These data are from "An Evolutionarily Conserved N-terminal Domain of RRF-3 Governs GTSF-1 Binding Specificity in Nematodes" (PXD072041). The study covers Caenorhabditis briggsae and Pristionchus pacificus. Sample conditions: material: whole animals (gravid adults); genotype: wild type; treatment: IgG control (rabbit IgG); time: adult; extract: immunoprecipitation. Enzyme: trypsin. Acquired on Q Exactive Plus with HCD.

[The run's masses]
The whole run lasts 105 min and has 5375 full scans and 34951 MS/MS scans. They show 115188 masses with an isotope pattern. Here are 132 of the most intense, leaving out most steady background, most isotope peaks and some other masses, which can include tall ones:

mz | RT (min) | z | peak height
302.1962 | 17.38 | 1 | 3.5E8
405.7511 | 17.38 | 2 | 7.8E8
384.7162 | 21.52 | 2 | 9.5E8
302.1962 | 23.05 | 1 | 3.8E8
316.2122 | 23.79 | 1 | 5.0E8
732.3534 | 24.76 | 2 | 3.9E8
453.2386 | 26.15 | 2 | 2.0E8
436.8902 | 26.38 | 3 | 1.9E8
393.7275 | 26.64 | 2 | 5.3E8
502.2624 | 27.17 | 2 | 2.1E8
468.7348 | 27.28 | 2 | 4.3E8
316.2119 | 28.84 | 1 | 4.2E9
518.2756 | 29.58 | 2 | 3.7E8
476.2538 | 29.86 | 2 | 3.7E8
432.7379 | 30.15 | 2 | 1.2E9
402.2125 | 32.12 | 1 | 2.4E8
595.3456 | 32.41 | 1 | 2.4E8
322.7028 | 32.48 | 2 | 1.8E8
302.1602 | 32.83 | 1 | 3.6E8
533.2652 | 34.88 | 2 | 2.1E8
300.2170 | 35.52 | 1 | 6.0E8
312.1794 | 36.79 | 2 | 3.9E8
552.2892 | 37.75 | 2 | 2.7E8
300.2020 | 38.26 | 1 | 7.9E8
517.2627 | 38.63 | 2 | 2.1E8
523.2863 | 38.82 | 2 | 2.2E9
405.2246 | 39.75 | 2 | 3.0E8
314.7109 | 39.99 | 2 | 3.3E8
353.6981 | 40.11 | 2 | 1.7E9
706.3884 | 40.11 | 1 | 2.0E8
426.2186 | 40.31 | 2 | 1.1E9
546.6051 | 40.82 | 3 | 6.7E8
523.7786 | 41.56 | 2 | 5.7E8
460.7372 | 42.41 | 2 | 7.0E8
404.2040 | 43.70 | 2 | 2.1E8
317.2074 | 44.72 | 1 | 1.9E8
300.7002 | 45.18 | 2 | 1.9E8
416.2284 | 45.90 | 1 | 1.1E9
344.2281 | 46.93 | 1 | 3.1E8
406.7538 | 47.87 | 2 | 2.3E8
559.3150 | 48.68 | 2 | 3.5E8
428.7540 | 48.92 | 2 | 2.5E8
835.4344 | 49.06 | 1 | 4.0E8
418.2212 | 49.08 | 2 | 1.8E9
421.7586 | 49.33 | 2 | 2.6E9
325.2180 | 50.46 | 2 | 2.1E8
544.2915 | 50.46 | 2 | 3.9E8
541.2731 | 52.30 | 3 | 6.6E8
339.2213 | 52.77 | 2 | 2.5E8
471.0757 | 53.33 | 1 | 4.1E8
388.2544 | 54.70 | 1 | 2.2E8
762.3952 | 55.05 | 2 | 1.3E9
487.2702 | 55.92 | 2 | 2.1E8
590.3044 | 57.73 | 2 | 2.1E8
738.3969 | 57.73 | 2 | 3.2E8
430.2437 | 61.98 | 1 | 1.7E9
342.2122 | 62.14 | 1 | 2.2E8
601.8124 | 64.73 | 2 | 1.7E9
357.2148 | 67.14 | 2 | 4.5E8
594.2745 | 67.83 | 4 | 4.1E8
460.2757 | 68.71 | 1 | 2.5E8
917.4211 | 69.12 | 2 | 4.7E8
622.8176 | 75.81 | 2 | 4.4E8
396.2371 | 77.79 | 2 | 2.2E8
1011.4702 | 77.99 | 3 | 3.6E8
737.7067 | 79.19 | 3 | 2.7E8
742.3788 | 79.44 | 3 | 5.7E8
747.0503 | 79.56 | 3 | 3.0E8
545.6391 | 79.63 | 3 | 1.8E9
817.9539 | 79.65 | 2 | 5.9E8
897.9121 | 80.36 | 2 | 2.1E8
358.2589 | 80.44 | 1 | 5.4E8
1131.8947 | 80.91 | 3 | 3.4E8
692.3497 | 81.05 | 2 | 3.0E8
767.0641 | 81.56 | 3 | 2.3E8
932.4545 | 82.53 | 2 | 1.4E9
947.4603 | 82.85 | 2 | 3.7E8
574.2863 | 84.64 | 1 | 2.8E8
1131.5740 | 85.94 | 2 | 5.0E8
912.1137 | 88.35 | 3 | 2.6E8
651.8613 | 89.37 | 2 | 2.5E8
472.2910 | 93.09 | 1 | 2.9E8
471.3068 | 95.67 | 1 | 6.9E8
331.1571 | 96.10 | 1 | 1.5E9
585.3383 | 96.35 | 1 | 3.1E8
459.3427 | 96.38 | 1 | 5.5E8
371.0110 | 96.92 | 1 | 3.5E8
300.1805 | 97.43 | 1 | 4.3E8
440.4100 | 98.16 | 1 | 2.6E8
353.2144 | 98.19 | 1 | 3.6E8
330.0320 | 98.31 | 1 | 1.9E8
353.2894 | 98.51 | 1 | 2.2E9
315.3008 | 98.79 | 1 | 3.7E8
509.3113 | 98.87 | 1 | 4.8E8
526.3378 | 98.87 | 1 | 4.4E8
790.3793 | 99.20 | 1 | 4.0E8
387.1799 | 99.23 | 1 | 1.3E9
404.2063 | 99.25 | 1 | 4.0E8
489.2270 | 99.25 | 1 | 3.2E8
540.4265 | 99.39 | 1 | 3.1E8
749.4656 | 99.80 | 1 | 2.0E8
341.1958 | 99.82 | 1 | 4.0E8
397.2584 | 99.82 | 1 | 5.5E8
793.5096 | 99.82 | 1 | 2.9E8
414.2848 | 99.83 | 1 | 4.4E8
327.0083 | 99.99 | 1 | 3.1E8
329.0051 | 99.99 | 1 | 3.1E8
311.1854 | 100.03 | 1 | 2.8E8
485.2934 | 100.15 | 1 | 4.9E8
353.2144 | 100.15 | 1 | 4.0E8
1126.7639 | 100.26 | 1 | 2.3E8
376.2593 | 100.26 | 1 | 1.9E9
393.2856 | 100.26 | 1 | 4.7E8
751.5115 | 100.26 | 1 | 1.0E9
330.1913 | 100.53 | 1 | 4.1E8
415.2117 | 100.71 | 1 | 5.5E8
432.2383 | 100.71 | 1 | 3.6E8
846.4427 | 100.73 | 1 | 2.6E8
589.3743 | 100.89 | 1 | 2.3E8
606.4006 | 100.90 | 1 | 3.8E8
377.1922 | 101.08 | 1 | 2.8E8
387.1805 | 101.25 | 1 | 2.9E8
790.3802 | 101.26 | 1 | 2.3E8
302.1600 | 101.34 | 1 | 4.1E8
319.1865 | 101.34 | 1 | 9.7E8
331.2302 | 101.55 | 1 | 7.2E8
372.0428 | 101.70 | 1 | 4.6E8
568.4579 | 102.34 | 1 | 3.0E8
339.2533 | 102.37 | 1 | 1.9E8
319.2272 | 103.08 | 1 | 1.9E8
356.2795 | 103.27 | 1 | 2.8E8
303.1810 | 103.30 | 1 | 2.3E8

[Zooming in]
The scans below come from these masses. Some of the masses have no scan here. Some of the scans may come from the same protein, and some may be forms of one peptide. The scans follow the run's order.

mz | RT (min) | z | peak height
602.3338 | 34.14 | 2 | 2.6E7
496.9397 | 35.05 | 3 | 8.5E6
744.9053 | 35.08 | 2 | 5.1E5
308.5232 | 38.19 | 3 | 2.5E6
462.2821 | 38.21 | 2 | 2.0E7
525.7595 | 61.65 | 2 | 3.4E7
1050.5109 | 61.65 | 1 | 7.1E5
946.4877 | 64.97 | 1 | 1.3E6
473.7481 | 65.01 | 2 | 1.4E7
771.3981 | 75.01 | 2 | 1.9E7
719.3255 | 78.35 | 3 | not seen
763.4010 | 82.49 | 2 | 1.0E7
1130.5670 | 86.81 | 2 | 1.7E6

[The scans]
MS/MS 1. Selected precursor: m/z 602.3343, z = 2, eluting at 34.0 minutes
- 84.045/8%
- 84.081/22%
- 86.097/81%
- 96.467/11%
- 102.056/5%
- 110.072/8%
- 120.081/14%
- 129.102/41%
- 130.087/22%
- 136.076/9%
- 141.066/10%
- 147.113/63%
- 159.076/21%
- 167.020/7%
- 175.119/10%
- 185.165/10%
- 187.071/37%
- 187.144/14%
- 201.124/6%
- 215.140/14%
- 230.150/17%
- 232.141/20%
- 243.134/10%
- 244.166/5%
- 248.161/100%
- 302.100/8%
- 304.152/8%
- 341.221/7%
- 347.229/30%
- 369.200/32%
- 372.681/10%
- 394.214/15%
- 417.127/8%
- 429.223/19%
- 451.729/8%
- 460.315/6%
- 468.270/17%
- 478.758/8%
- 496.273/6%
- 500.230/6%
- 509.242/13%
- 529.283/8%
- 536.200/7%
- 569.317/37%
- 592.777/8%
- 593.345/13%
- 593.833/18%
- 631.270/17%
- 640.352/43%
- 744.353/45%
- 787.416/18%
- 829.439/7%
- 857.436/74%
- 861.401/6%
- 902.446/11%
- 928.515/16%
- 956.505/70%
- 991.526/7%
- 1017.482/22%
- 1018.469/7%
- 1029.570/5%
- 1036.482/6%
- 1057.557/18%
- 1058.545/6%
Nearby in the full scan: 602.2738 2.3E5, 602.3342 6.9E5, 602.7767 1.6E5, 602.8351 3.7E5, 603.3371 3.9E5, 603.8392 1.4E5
Rank 1: REESELLVTK
ID confidence: 0.50
Lower-ranked matches: REESEIIVTK (0.50)
I/L variants: identical fragment masses.
What each peak is (first sequence):
m/z 84.045: imm. E-H2O
m/z 84.081: imm. K-NH3
m/z 86.097: imm. L/I
m/z 102.056: imm. E
m/z 129.102: y1-H2O
m/z 130.087: y1-NH3
m/z 147.113: y1
m/z 201.124: internal VT
m/z 215.140: internal EL-CO
m/z 230.150: y2-H2O
m/z 243.134: internal EL
m/z 248.161: y2
m/z 347.229: y3
m/z 372.681: b6++
m/z 429.223: b7++
m/z 460.315: y4
m/z 478.758: b8++
m/z 529.283: b9++
m/z 631.270: b5
m/z 744.353: b6
m/z 829.439: a7
m/z 857.436: b7
m/z 928.515: a8
m/z 956.505: b8
m/z 1057.557: b9

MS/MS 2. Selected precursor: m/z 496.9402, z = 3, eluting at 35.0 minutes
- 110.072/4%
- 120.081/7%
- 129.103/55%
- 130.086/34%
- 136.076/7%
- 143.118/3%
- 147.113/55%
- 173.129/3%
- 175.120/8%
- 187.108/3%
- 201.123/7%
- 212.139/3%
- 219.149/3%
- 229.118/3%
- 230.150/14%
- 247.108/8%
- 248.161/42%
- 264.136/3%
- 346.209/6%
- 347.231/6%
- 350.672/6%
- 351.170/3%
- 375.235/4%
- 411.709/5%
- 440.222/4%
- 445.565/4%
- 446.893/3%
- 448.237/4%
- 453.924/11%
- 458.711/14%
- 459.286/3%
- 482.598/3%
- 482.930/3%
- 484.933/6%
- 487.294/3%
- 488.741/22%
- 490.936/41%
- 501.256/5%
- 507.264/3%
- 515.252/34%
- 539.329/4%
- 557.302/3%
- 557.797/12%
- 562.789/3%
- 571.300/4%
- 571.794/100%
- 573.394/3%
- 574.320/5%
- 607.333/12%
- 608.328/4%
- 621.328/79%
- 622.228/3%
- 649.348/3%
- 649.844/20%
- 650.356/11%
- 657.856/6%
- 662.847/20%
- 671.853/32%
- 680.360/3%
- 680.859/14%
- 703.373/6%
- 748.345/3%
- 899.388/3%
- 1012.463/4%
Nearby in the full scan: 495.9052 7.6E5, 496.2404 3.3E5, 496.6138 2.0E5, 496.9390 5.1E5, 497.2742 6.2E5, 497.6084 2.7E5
Rank 1: ERREESELLVTK
ID confidence: 0.50
Lower-ranked matches: ERREESEIIVTK (0.50)
I/L variants: identical fragment masses.
What each peak is (first sequence):
m/z 129.103: y1-H2O
m/z 130.086: y1-NH3
m/z 147.113: y1
m/z 173.129: internal VT-CO
m/z 201.123: internal VT
m/z 230.150: y2-H2O
m/z 248.161: y2
m/z 347.231: y3
m/z 350.672: b5++
m/z 453.924: y11+++
m/z 458.711: b7++
m/z 490.936: parent-H2O+++
m/z 515.252: b8++
m/z 562.789: b9-H2O++
m/z 571.300: b4
m/z 571.794: b9++
m/z 573.394: y5
m/z 621.328: b10++
m/z 662.847: b11-H2O++
m/z 671.853: b11++
m/z 899.388: b7-NH3
m/z 1012.463: b8-NH3

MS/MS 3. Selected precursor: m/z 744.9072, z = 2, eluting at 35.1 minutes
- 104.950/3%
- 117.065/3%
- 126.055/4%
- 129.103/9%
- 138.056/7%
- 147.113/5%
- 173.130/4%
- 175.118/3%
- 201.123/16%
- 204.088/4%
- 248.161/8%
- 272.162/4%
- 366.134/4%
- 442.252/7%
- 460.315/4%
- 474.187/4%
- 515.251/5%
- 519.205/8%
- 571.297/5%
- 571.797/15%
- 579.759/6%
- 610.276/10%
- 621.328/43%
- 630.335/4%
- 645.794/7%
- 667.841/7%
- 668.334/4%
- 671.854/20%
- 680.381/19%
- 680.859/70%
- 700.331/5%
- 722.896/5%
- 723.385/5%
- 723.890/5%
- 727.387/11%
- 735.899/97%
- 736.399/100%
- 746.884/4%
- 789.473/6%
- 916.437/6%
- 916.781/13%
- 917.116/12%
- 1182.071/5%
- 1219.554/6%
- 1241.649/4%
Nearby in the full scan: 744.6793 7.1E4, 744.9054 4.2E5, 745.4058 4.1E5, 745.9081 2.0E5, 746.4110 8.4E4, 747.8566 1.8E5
Rank 1: ERREESELLVTK
ID confidence: 0.50
Lower-ranked matches: ERREESEIIVTK (0.50)
I/L variants: identical fragment masses.
What each peak is (first sequence):
m/z 129.103: y1-H2O
m/z 147.113: y1
m/z 173.130: internal VT-CO
m/z 201.123: internal VT
m/z 248.161: y2
m/z 442.252: b3
m/z 460.315: y4
m/z 515.251: b8++
m/z 571.297: b4
m/z 571.797: b9++
m/z 621.328: b10++
m/z 671.854: b11++
m/z 680.381: y11++
m/z 700.331: b5
m/z 735.899: parent-H2O++
m/z 736.399: parent-NH3++
m/z 789.473: y7
m/z 1241.649: b10

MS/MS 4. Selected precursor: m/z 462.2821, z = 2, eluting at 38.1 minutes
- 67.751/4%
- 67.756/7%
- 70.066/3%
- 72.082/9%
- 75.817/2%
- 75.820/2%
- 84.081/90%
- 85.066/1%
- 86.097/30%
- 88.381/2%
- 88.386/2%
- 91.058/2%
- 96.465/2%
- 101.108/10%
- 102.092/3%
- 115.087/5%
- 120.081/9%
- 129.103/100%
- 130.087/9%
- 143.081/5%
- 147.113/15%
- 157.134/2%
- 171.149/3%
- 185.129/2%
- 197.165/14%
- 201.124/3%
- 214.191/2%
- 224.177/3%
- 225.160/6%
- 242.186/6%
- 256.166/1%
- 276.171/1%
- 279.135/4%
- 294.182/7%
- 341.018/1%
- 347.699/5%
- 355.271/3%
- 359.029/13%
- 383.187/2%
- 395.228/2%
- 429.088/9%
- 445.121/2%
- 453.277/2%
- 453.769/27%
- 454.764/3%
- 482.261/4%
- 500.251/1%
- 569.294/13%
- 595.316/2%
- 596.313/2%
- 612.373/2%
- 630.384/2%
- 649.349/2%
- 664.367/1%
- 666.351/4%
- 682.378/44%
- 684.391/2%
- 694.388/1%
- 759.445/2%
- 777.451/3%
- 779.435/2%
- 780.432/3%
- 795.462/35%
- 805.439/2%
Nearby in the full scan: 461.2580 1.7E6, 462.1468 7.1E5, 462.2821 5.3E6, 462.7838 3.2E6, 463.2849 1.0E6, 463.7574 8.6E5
Rank 1: KLLSSTFK
ID confidence: 0.99
Lower-ranked matches: none found
What each peak is:
m/z 84.081: imm. K-NH3
m/z 86.097: imm. L/I
m/z 101.108: a1
m/z 120.081: imm. F
m/z 129.103: y1-H2O
m/z 130.087: y1-NH3
m/z 147.113: y1
m/z 201.124: internal LS
m/z 214.191: a2
m/z 224.177: b2-H2O
m/z 225.160: b2-NH3
m/z 242.186: b2
m/z 256.166: b5-H2O++
m/z 276.171: y2-H2O
m/z 294.182: y2
m/z 355.271: b3
m/z 395.228: y3
m/z 453.277: parent-H2O++
m/z 453.769: parent-NH3++
m/z 482.261: y4
m/z 569.294: y5
m/z 612.373: b6-H2O
m/z 630.384: b6
m/z 664.367: y6-H2O
m/z 682.378: y6
m/z 759.445: b7-H2O
m/z 777.451: b7
m/z 795.462: y7

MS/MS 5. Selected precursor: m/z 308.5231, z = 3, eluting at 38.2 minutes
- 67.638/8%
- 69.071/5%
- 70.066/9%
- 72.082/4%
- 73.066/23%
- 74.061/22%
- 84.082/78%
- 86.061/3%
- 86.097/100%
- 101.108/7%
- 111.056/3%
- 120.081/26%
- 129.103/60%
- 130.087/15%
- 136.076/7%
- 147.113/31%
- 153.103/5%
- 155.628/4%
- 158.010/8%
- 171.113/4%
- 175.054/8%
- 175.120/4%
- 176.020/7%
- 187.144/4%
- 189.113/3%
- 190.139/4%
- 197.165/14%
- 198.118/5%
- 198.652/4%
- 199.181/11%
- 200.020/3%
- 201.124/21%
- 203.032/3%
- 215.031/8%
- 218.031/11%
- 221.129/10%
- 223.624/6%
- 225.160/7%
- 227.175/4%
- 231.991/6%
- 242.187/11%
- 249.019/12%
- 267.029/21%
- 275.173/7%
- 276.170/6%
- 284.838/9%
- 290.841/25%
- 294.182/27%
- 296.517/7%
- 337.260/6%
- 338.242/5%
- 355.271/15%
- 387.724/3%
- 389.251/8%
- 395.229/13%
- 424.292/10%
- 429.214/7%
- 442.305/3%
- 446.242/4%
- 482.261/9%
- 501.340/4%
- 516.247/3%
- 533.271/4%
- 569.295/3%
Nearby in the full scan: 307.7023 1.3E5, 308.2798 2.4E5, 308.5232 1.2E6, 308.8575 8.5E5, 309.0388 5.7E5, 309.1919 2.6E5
The same neutral mass as scan 4, in a different charge state and at about the same time. The peaks in common include scan 4's b2, b3, y1, y2, y3, y4 and y5.
Rank 1: KLLSSTFK
ID confidence: 0.99
Lower-ranked matches: none found
What each peak is:
m/z 74.061: y1++
m/z 84.082: imm. K-NH3
m/z 86.097: imm. L/I
m/z 101.108: a1
m/z 120.081: imm. F
m/z 129.103: y1-H2O
m/z 130.087: y1-NH3
m/z 147.113: y1
m/z 189.113: y3-H2O++
m/z 198.118: y3++
m/z 199.181: internal LL-CO
m/z 201.124: internal LS
m/z 225.160: b2-NH3
m/z 227.175: internal LL
m/z 242.187: b2
m/z 276.170: y2-H2O
m/z 294.182: y2
m/z 337.260: b3-H2O
m/z 338.242: b3-NH3
m/z 355.271: b3
m/z 395.229: y3
m/z 424.292: b4-H2O
m/z 442.305: b4
m/z 482.261: y4
m/z 569.295: y5

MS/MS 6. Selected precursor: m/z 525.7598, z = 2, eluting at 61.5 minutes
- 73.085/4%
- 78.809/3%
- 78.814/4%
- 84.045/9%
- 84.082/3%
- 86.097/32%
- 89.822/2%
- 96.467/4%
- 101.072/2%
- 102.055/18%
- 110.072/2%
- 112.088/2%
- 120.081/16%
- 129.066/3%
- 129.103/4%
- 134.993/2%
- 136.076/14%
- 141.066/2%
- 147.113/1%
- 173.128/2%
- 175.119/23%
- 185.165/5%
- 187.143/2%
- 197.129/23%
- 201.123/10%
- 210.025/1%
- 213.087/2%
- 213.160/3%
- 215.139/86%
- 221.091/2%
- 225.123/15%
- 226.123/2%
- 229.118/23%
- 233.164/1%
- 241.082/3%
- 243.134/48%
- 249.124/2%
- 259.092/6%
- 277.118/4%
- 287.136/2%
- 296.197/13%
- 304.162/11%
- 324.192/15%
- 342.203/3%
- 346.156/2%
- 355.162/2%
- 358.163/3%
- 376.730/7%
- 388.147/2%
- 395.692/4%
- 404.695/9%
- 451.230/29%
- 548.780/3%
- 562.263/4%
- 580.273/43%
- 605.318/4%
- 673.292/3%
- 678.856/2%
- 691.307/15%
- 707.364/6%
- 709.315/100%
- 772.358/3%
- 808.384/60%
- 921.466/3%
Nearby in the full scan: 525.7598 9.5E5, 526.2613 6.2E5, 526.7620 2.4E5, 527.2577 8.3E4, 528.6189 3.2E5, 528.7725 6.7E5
Rank 1: ELVEEFER
ID confidence: 0.99
Lower-ranked matches: none found
What each peak is:
m/z 84.045: imm. E-H2O
m/z 86.097: imm. L/I
m/z 102.055: a1
m/z 112.088: imm. R-NH3
m/z 120.081: imm. F
m/z 175.119: y1
m/z 185.165: internal LV-CO
m/z 201.123: internal VE-CO
m/z 213.160: internal LV
m/z 215.139: a2
m/z 225.123: b2-H2O
m/z 229.118: internal VE
m/z 241.082: internal EE-H2O
m/z 243.134: b2
m/z 249.124: internal EF-CO
m/z 259.092: internal EE
m/z 277.118: internal EF
m/z 287.136: y2-NH3
m/z 304.162: y2
m/z 324.192: b3-H2O
m/z 342.203: b3
m/z 346.156: y5-H2O++
m/z 355.162: y5++
m/z 358.163: internal VEE
m/z 395.692: y6-H2O++
m/z 404.695: y6++
m/z 451.230: y3
m/z 562.263: y4-H2O
m/z 580.273: y4
m/z 691.307: y5-H2O
m/z 709.315: y5
m/z 808.384: y6
m/z 921.466: y7

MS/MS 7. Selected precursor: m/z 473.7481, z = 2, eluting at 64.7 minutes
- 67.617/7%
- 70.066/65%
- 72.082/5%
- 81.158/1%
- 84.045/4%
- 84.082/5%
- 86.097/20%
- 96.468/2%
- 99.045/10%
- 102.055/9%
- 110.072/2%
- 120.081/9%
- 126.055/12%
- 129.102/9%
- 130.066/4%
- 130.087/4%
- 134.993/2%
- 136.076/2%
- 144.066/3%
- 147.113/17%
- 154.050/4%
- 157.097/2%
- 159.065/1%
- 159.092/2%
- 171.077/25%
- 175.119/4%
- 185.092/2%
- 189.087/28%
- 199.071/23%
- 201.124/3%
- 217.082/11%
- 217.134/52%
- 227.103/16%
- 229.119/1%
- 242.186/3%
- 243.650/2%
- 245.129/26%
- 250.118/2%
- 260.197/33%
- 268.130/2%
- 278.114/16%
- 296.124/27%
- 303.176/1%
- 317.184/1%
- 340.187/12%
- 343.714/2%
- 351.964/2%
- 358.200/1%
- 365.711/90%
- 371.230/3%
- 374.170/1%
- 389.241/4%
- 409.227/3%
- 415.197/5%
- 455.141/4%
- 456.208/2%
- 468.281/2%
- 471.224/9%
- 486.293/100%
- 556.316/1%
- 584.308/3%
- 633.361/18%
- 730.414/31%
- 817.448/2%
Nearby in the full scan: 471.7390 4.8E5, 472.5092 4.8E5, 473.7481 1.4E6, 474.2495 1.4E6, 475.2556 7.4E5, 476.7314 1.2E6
Rank 1: ESPFPEIK
ID confidence: 0.99
Lower-ranked matches: none found
What each peak is:
m/z 70.066: imm. P
m/z 84.045: imm. E-H2O
m/z 84.082: imm. K-NH3
m/z 86.097: imm. L/I
m/z 102.055: a1
m/z 120.081: imm. F
m/z 129.102: y1-H2O
m/z 130.087: y1-NH3
m/z 147.113: y1
m/z 157.097: internal SP-CO
m/z 185.092: internal SP
m/z 189.087: a2
m/z 199.071: b2-H2O
m/z 217.082: b2
m/z 217.134: internal PF-CO
m/z 227.103: internal PE
m/z 242.186: y2-H2O
m/z 243.650: y4++
m/z 245.129: internal PF
m/z 260.197: y2
m/z 296.124: b3-H2O
m/z 317.184: y5++
m/z 340.187: internal PEI
m/z 365.711: y6++
m/z 371.230: y3-H2O
m/z 374.170: internal FPE
m/z 389.241: y3
m/z 409.227: y7++
m/z 468.281: y4-H2O
m/z 471.224: internal PFPE
m/z 486.293: y4
m/z 584.308: internal PFPEI
m/z 633.361: y5
m/z 730.414: y6
m/z 817.448: y7

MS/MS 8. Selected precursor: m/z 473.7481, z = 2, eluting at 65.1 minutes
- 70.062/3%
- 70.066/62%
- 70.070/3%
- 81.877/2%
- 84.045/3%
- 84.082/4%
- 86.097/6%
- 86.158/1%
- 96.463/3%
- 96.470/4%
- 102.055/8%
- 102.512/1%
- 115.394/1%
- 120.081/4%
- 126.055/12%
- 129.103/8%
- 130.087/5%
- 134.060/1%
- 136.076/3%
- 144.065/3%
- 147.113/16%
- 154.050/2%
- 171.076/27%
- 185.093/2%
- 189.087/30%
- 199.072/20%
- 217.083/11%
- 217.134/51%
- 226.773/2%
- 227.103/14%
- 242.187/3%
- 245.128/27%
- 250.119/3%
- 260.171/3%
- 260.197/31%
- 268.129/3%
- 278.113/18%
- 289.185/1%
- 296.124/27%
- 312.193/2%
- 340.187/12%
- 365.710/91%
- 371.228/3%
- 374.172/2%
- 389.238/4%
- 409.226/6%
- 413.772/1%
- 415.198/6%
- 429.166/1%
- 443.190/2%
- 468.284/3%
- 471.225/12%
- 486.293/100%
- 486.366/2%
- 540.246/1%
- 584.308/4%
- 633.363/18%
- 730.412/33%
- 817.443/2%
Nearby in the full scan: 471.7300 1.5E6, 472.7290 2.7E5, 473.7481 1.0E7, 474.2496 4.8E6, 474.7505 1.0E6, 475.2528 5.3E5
Same precursor as scan 7 and at about the same time. Recurring here: scan 7's y2, y3, y4, y5, y6, y6++, y7 and y7++.
Rank 1: ESPFPEIK
ID confidence: 0.99
Lower-ranked matches: none found
What each peak is:
m/z 70.066: imm. P
m/z 84.045: imm. E-H2O
m/z 84.082: imm. K-NH3
m/z 86.097: imm. L/I
m/z 102.055: a1
m/z 120.081: imm. F
m/z 129.103: y1-H2O
m/z 130.087: y1-NH3
m/z 147.113: y1
m/z 185.093: internal SP
m/z 189.087: a2
m/z 199.072: b2-H2O
m/z 217.083: b2
m/z 217.134: internal PF-CO
m/z 227.103: internal PE
m/z 242.187: y2-H2O
m/z 245.128: internal PF
m/z 260.197: y2
m/z 296.124: b3-H2O
m/z 340.187: internal PEI
m/z 365.710: y6++
m/z 371.228: y3-H2O
m/z 374.172: internal FPE
m/z 389.238: y3
m/z 409.226: y7++
m/z 443.190: b4-H2O
m/z 468.284: y4-H2O
m/z 471.225: internal PFPE
m/z 486.293: y4
m/z 540.246: b5-H2O
m/z 584.308: internal PFPEI
m/z 633.363: y5
m/z 730.412: y6
m/z 817.443: y7

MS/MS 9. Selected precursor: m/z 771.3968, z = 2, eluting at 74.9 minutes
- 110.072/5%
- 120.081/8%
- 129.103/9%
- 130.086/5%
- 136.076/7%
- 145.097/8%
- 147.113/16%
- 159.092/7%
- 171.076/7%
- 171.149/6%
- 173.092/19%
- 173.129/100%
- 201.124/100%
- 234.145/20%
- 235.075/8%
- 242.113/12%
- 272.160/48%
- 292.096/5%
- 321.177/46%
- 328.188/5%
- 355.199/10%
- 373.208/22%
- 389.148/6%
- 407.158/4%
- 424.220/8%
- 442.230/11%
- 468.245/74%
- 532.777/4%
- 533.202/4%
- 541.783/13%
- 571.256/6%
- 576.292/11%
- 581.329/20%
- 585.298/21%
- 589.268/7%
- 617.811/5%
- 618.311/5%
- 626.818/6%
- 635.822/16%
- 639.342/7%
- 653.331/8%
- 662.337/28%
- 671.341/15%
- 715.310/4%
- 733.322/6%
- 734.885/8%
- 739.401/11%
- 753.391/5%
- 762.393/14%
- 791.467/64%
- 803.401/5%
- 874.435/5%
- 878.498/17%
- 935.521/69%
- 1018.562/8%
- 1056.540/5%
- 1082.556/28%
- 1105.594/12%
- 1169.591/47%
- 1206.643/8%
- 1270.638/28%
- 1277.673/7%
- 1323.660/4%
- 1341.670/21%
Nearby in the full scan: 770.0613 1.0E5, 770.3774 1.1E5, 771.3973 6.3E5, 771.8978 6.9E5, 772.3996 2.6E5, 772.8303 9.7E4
Rank 1: SIATSM[+15.9949]GSPLIFSSK
ID confidence: 0.99
Lower-ranked matches: none found
What each peak is:
m/z 120.081: imm. F
m/z 129.103: y1-H2O
m/z 130.086: y1-NH3
m/z 145.097: internal AT-CO
m/z 147.113: y1
m/z 173.092: internal AT
m/z 173.129: a2
m/z 201.124: b2
m/z 234.145: y2
m/z 235.075: internal SM[+15.9949]
m/z 242.113: internal GSP
m/z 272.160: b3
m/z 292.096: internal SM[+15.9949]G
m/z 321.177: y3
m/z 355.199: b4-H2O
m/z 373.208: b4
m/z 389.148: internal M[+15.9949]GSP
m/z 407.158: internal ATSM[+15.9949]
m/z 442.230: b5-H2O
m/z 468.245: y4
m/z 532.777: y10-H2O++
m/z 541.783: y10++
m/z 576.292: y11-H2O++
m/z 581.329: y5
m/z 585.298: y11++
m/z 589.268: b6-H2O
m/z 626.818: y12-H2O++
m/z 635.822: y12++
m/z 639.342: y13-CH4SO++
m/z 662.337: y13-H2O++
m/z 671.341: y13++
m/z 733.322: b8-H2O
m/z 739.401: parent-CH4SO++
m/z 762.393: parent-H2O++
m/z 791.467: y7
m/z 878.498: y8
m/z 935.521: y9
m/z 1018.562: y10-CH4SO
m/z 1056.540: b11-H2O
m/z 1082.556: y10
m/z 1105.594: y11-CH4SO
m/z 1169.591: y11
m/z 1206.643: y12-CH4SO
m/z 1270.638: y12
m/z 1277.673: y13-CH4SO
m/z 1323.660: y13-H2O
m/z 1341.670: y13

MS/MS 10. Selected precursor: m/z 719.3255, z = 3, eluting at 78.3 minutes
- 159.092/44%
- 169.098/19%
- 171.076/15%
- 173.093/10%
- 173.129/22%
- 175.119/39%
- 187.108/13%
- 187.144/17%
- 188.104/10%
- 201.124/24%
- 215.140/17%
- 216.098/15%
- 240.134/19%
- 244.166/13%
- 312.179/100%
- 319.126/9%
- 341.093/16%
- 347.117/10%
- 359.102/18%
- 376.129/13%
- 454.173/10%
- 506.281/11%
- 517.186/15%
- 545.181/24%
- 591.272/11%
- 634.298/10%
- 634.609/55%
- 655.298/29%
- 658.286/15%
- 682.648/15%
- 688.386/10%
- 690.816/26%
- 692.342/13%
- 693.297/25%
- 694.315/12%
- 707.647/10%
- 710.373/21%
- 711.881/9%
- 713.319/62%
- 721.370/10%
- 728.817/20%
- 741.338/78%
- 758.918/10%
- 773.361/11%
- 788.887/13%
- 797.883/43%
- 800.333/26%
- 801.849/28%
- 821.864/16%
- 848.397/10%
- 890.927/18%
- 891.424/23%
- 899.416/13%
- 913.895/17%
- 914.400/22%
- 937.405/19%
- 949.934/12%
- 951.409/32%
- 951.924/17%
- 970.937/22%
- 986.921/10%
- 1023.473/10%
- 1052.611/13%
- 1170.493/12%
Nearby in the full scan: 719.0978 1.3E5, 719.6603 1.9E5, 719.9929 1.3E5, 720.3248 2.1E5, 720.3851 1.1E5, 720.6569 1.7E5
Rank 1: QSC[+57.0215]WLTAGALMHGVC[+57.0215]GDHR
ID confidence: 0.99
Lower-ranked matches: none found
What each peak is:
m/z 159.092: imm. W
m/z 173.093: internal TA
m/z 175.119: y1
m/z 187.144: internal LT-CO
m/z 188.104: a2
m/z 215.140: internal LT
m/z 216.098: b2
m/z 312.179: y2
m/z 347.117: internal C[+57.0215]W
m/z 359.102: b3-NH3
m/z 376.129: b3
m/z 545.181: b4-NH3
m/z 591.272: y10++
m/z 655.298: y12++
m/z 690.816: y13++
m/z 713.319: parent-H2O+++
m/z 741.338: y14++
m/z 797.883: y15++
m/z 890.927: y16++
m/z 891.424: y16++ M+1
m/z 913.895: b17-H2O++
m/z 914.400: b17-H2O++ M+1
m/z 937.405: y8
m/z 970.937: y17++

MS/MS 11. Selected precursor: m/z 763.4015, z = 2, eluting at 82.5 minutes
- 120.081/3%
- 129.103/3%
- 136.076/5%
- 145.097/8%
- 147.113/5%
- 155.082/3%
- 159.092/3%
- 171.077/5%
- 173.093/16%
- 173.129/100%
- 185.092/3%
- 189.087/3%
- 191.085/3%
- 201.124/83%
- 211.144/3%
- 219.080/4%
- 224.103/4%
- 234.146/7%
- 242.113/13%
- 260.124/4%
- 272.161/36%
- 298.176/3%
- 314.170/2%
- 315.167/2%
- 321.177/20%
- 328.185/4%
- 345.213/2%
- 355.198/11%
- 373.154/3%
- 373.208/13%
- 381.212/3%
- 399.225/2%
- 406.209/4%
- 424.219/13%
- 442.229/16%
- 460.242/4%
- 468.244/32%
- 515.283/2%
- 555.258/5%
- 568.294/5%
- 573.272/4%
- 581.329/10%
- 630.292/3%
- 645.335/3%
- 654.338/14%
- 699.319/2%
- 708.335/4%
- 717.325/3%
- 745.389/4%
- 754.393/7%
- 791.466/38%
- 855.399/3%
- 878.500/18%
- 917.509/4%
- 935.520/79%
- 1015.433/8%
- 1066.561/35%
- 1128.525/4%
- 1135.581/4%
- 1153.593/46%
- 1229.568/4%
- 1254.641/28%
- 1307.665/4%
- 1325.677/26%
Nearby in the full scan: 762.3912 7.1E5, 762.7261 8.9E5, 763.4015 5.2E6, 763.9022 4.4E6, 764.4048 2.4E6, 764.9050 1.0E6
Against scan 9, the neutral mass is about 15.99 Da lighter. Recurring here: that scan's y1, y2, y3, y4, y5, y7, y8 and y9. Moved by the same mass: that scan's y10 to 1066.561, y11 to 1153.593, y12 to 1254.641, y13 to 1325.677.
Rank 1: SIATSMGSPLIFSSK
ID confidence: 0.99
Lower-ranked matches: none found
What each peak is:
m/z 120.081: imm. F
m/z 129.103: y1-H2O
m/z 145.097: internal AT-CO
m/z 147.113: y1
m/z 155.082: internal AT-H2O
m/z 171.077: internal TS-H2O
m/z 173.093: internal AT
m/z 173.129: a2
m/z 185.092: internal SP
m/z 189.087: internal TS
m/z 191.085: internal SM-CO
m/z 201.124: b2
m/z 211.144: internal PL
m/z 219.080: internal SM
m/z 224.103: internal GSP-H2O
m/z 234.146: y2
m/z 242.113: internal GSP
m/z 260.124: internal ATS
m/z 272.161: b3
m/z 298.176: internal SPL
m/z 321.177: y3
m/z 345.213: a4
m/z 355.198: b4-H2O
m/z 373.154: internal MGSP
m/z 373.208: b4
m/z 442.229: b5-H2O
m/z 460.242: b5
m/z 468.244: y4
m/z 568.294: y11-H2O++
m/z 573.272: b6-H2O
m/z 581.329: y5
m/z 630.292: b7-H2O
m/z 654.338: y13-H2O++
m/z 717.325: b8-H2O
m/z 754.393: parent-H2O++
m/z 791.466: y7
m/z 878.500: y8
m/z 917.509: y9-H2O
m/z 935.520: y9
m/z 1066.561: y10
m/z 1135.581: y11-H2O
m/z 1153.593: y11
m/z 1254.641: y12
m/z 1307.665: y13-H2O
m/z 1325.677: y13

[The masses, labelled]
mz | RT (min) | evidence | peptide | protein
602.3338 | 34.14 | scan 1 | REESELLVTK (I or L uncertain) | a variant or close relative of Vit-6 (A0A2A6BXK3)
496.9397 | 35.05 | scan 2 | ERREESELLVTK (I or L uncertain) | a variant or close relative of Vit-6 (A0A2A6BXK3)
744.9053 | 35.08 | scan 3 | ERREESELLVTK (I or L uncertain) | a variant or close relative of Vit-6 (A0A2A6BXK3)
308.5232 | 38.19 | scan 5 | KLLSSTFK | a variant or close relative of Vit-6 (A0A2A6BXK3)
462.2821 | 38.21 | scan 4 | KLLSSTFK | a variant or close relative of Vit-6 (A0A2A6BXK3)
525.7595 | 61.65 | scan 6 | ELVEEFER | a variant or close relative of Vit-6 (A0A2A6BXK3)
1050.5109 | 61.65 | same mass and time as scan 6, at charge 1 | ELVEEFER | a variant or close relative of Vit-6 (A0A2A6BXK3)
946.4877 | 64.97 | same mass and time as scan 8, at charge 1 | ESPFPEIK | a variant or close relative of Vit-6 (A0A2A6BXK3)
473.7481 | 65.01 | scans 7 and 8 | ESPFPEIK | a variant or close relative of Vit-6 (A0A2A6BXK3)
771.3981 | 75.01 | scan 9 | SIATSM[+15.9949]GSPLIFSSK | a variant or close relative of Vit-6 (A0A2A6BXK3)
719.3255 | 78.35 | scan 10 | QSC[+57.0215]WLTAGALMHGVC[+57.0215]GDHR | a variant or close relative of Vit-6 (A0A2A6BXK3)
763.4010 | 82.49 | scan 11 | SIATSMGSPLIFSSK | a variant or close relative of Vit-6 (A0A2A6BXK3)
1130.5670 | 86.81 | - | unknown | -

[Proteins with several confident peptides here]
- Scans 1, 2, 3, 4, 5, 6, 7, 8, 9, 10 and 11: 7 peptides of Vit-6 (WBGene00278499, A0A2A6BXK3, Pristionchus pacificus) or of its close relatives.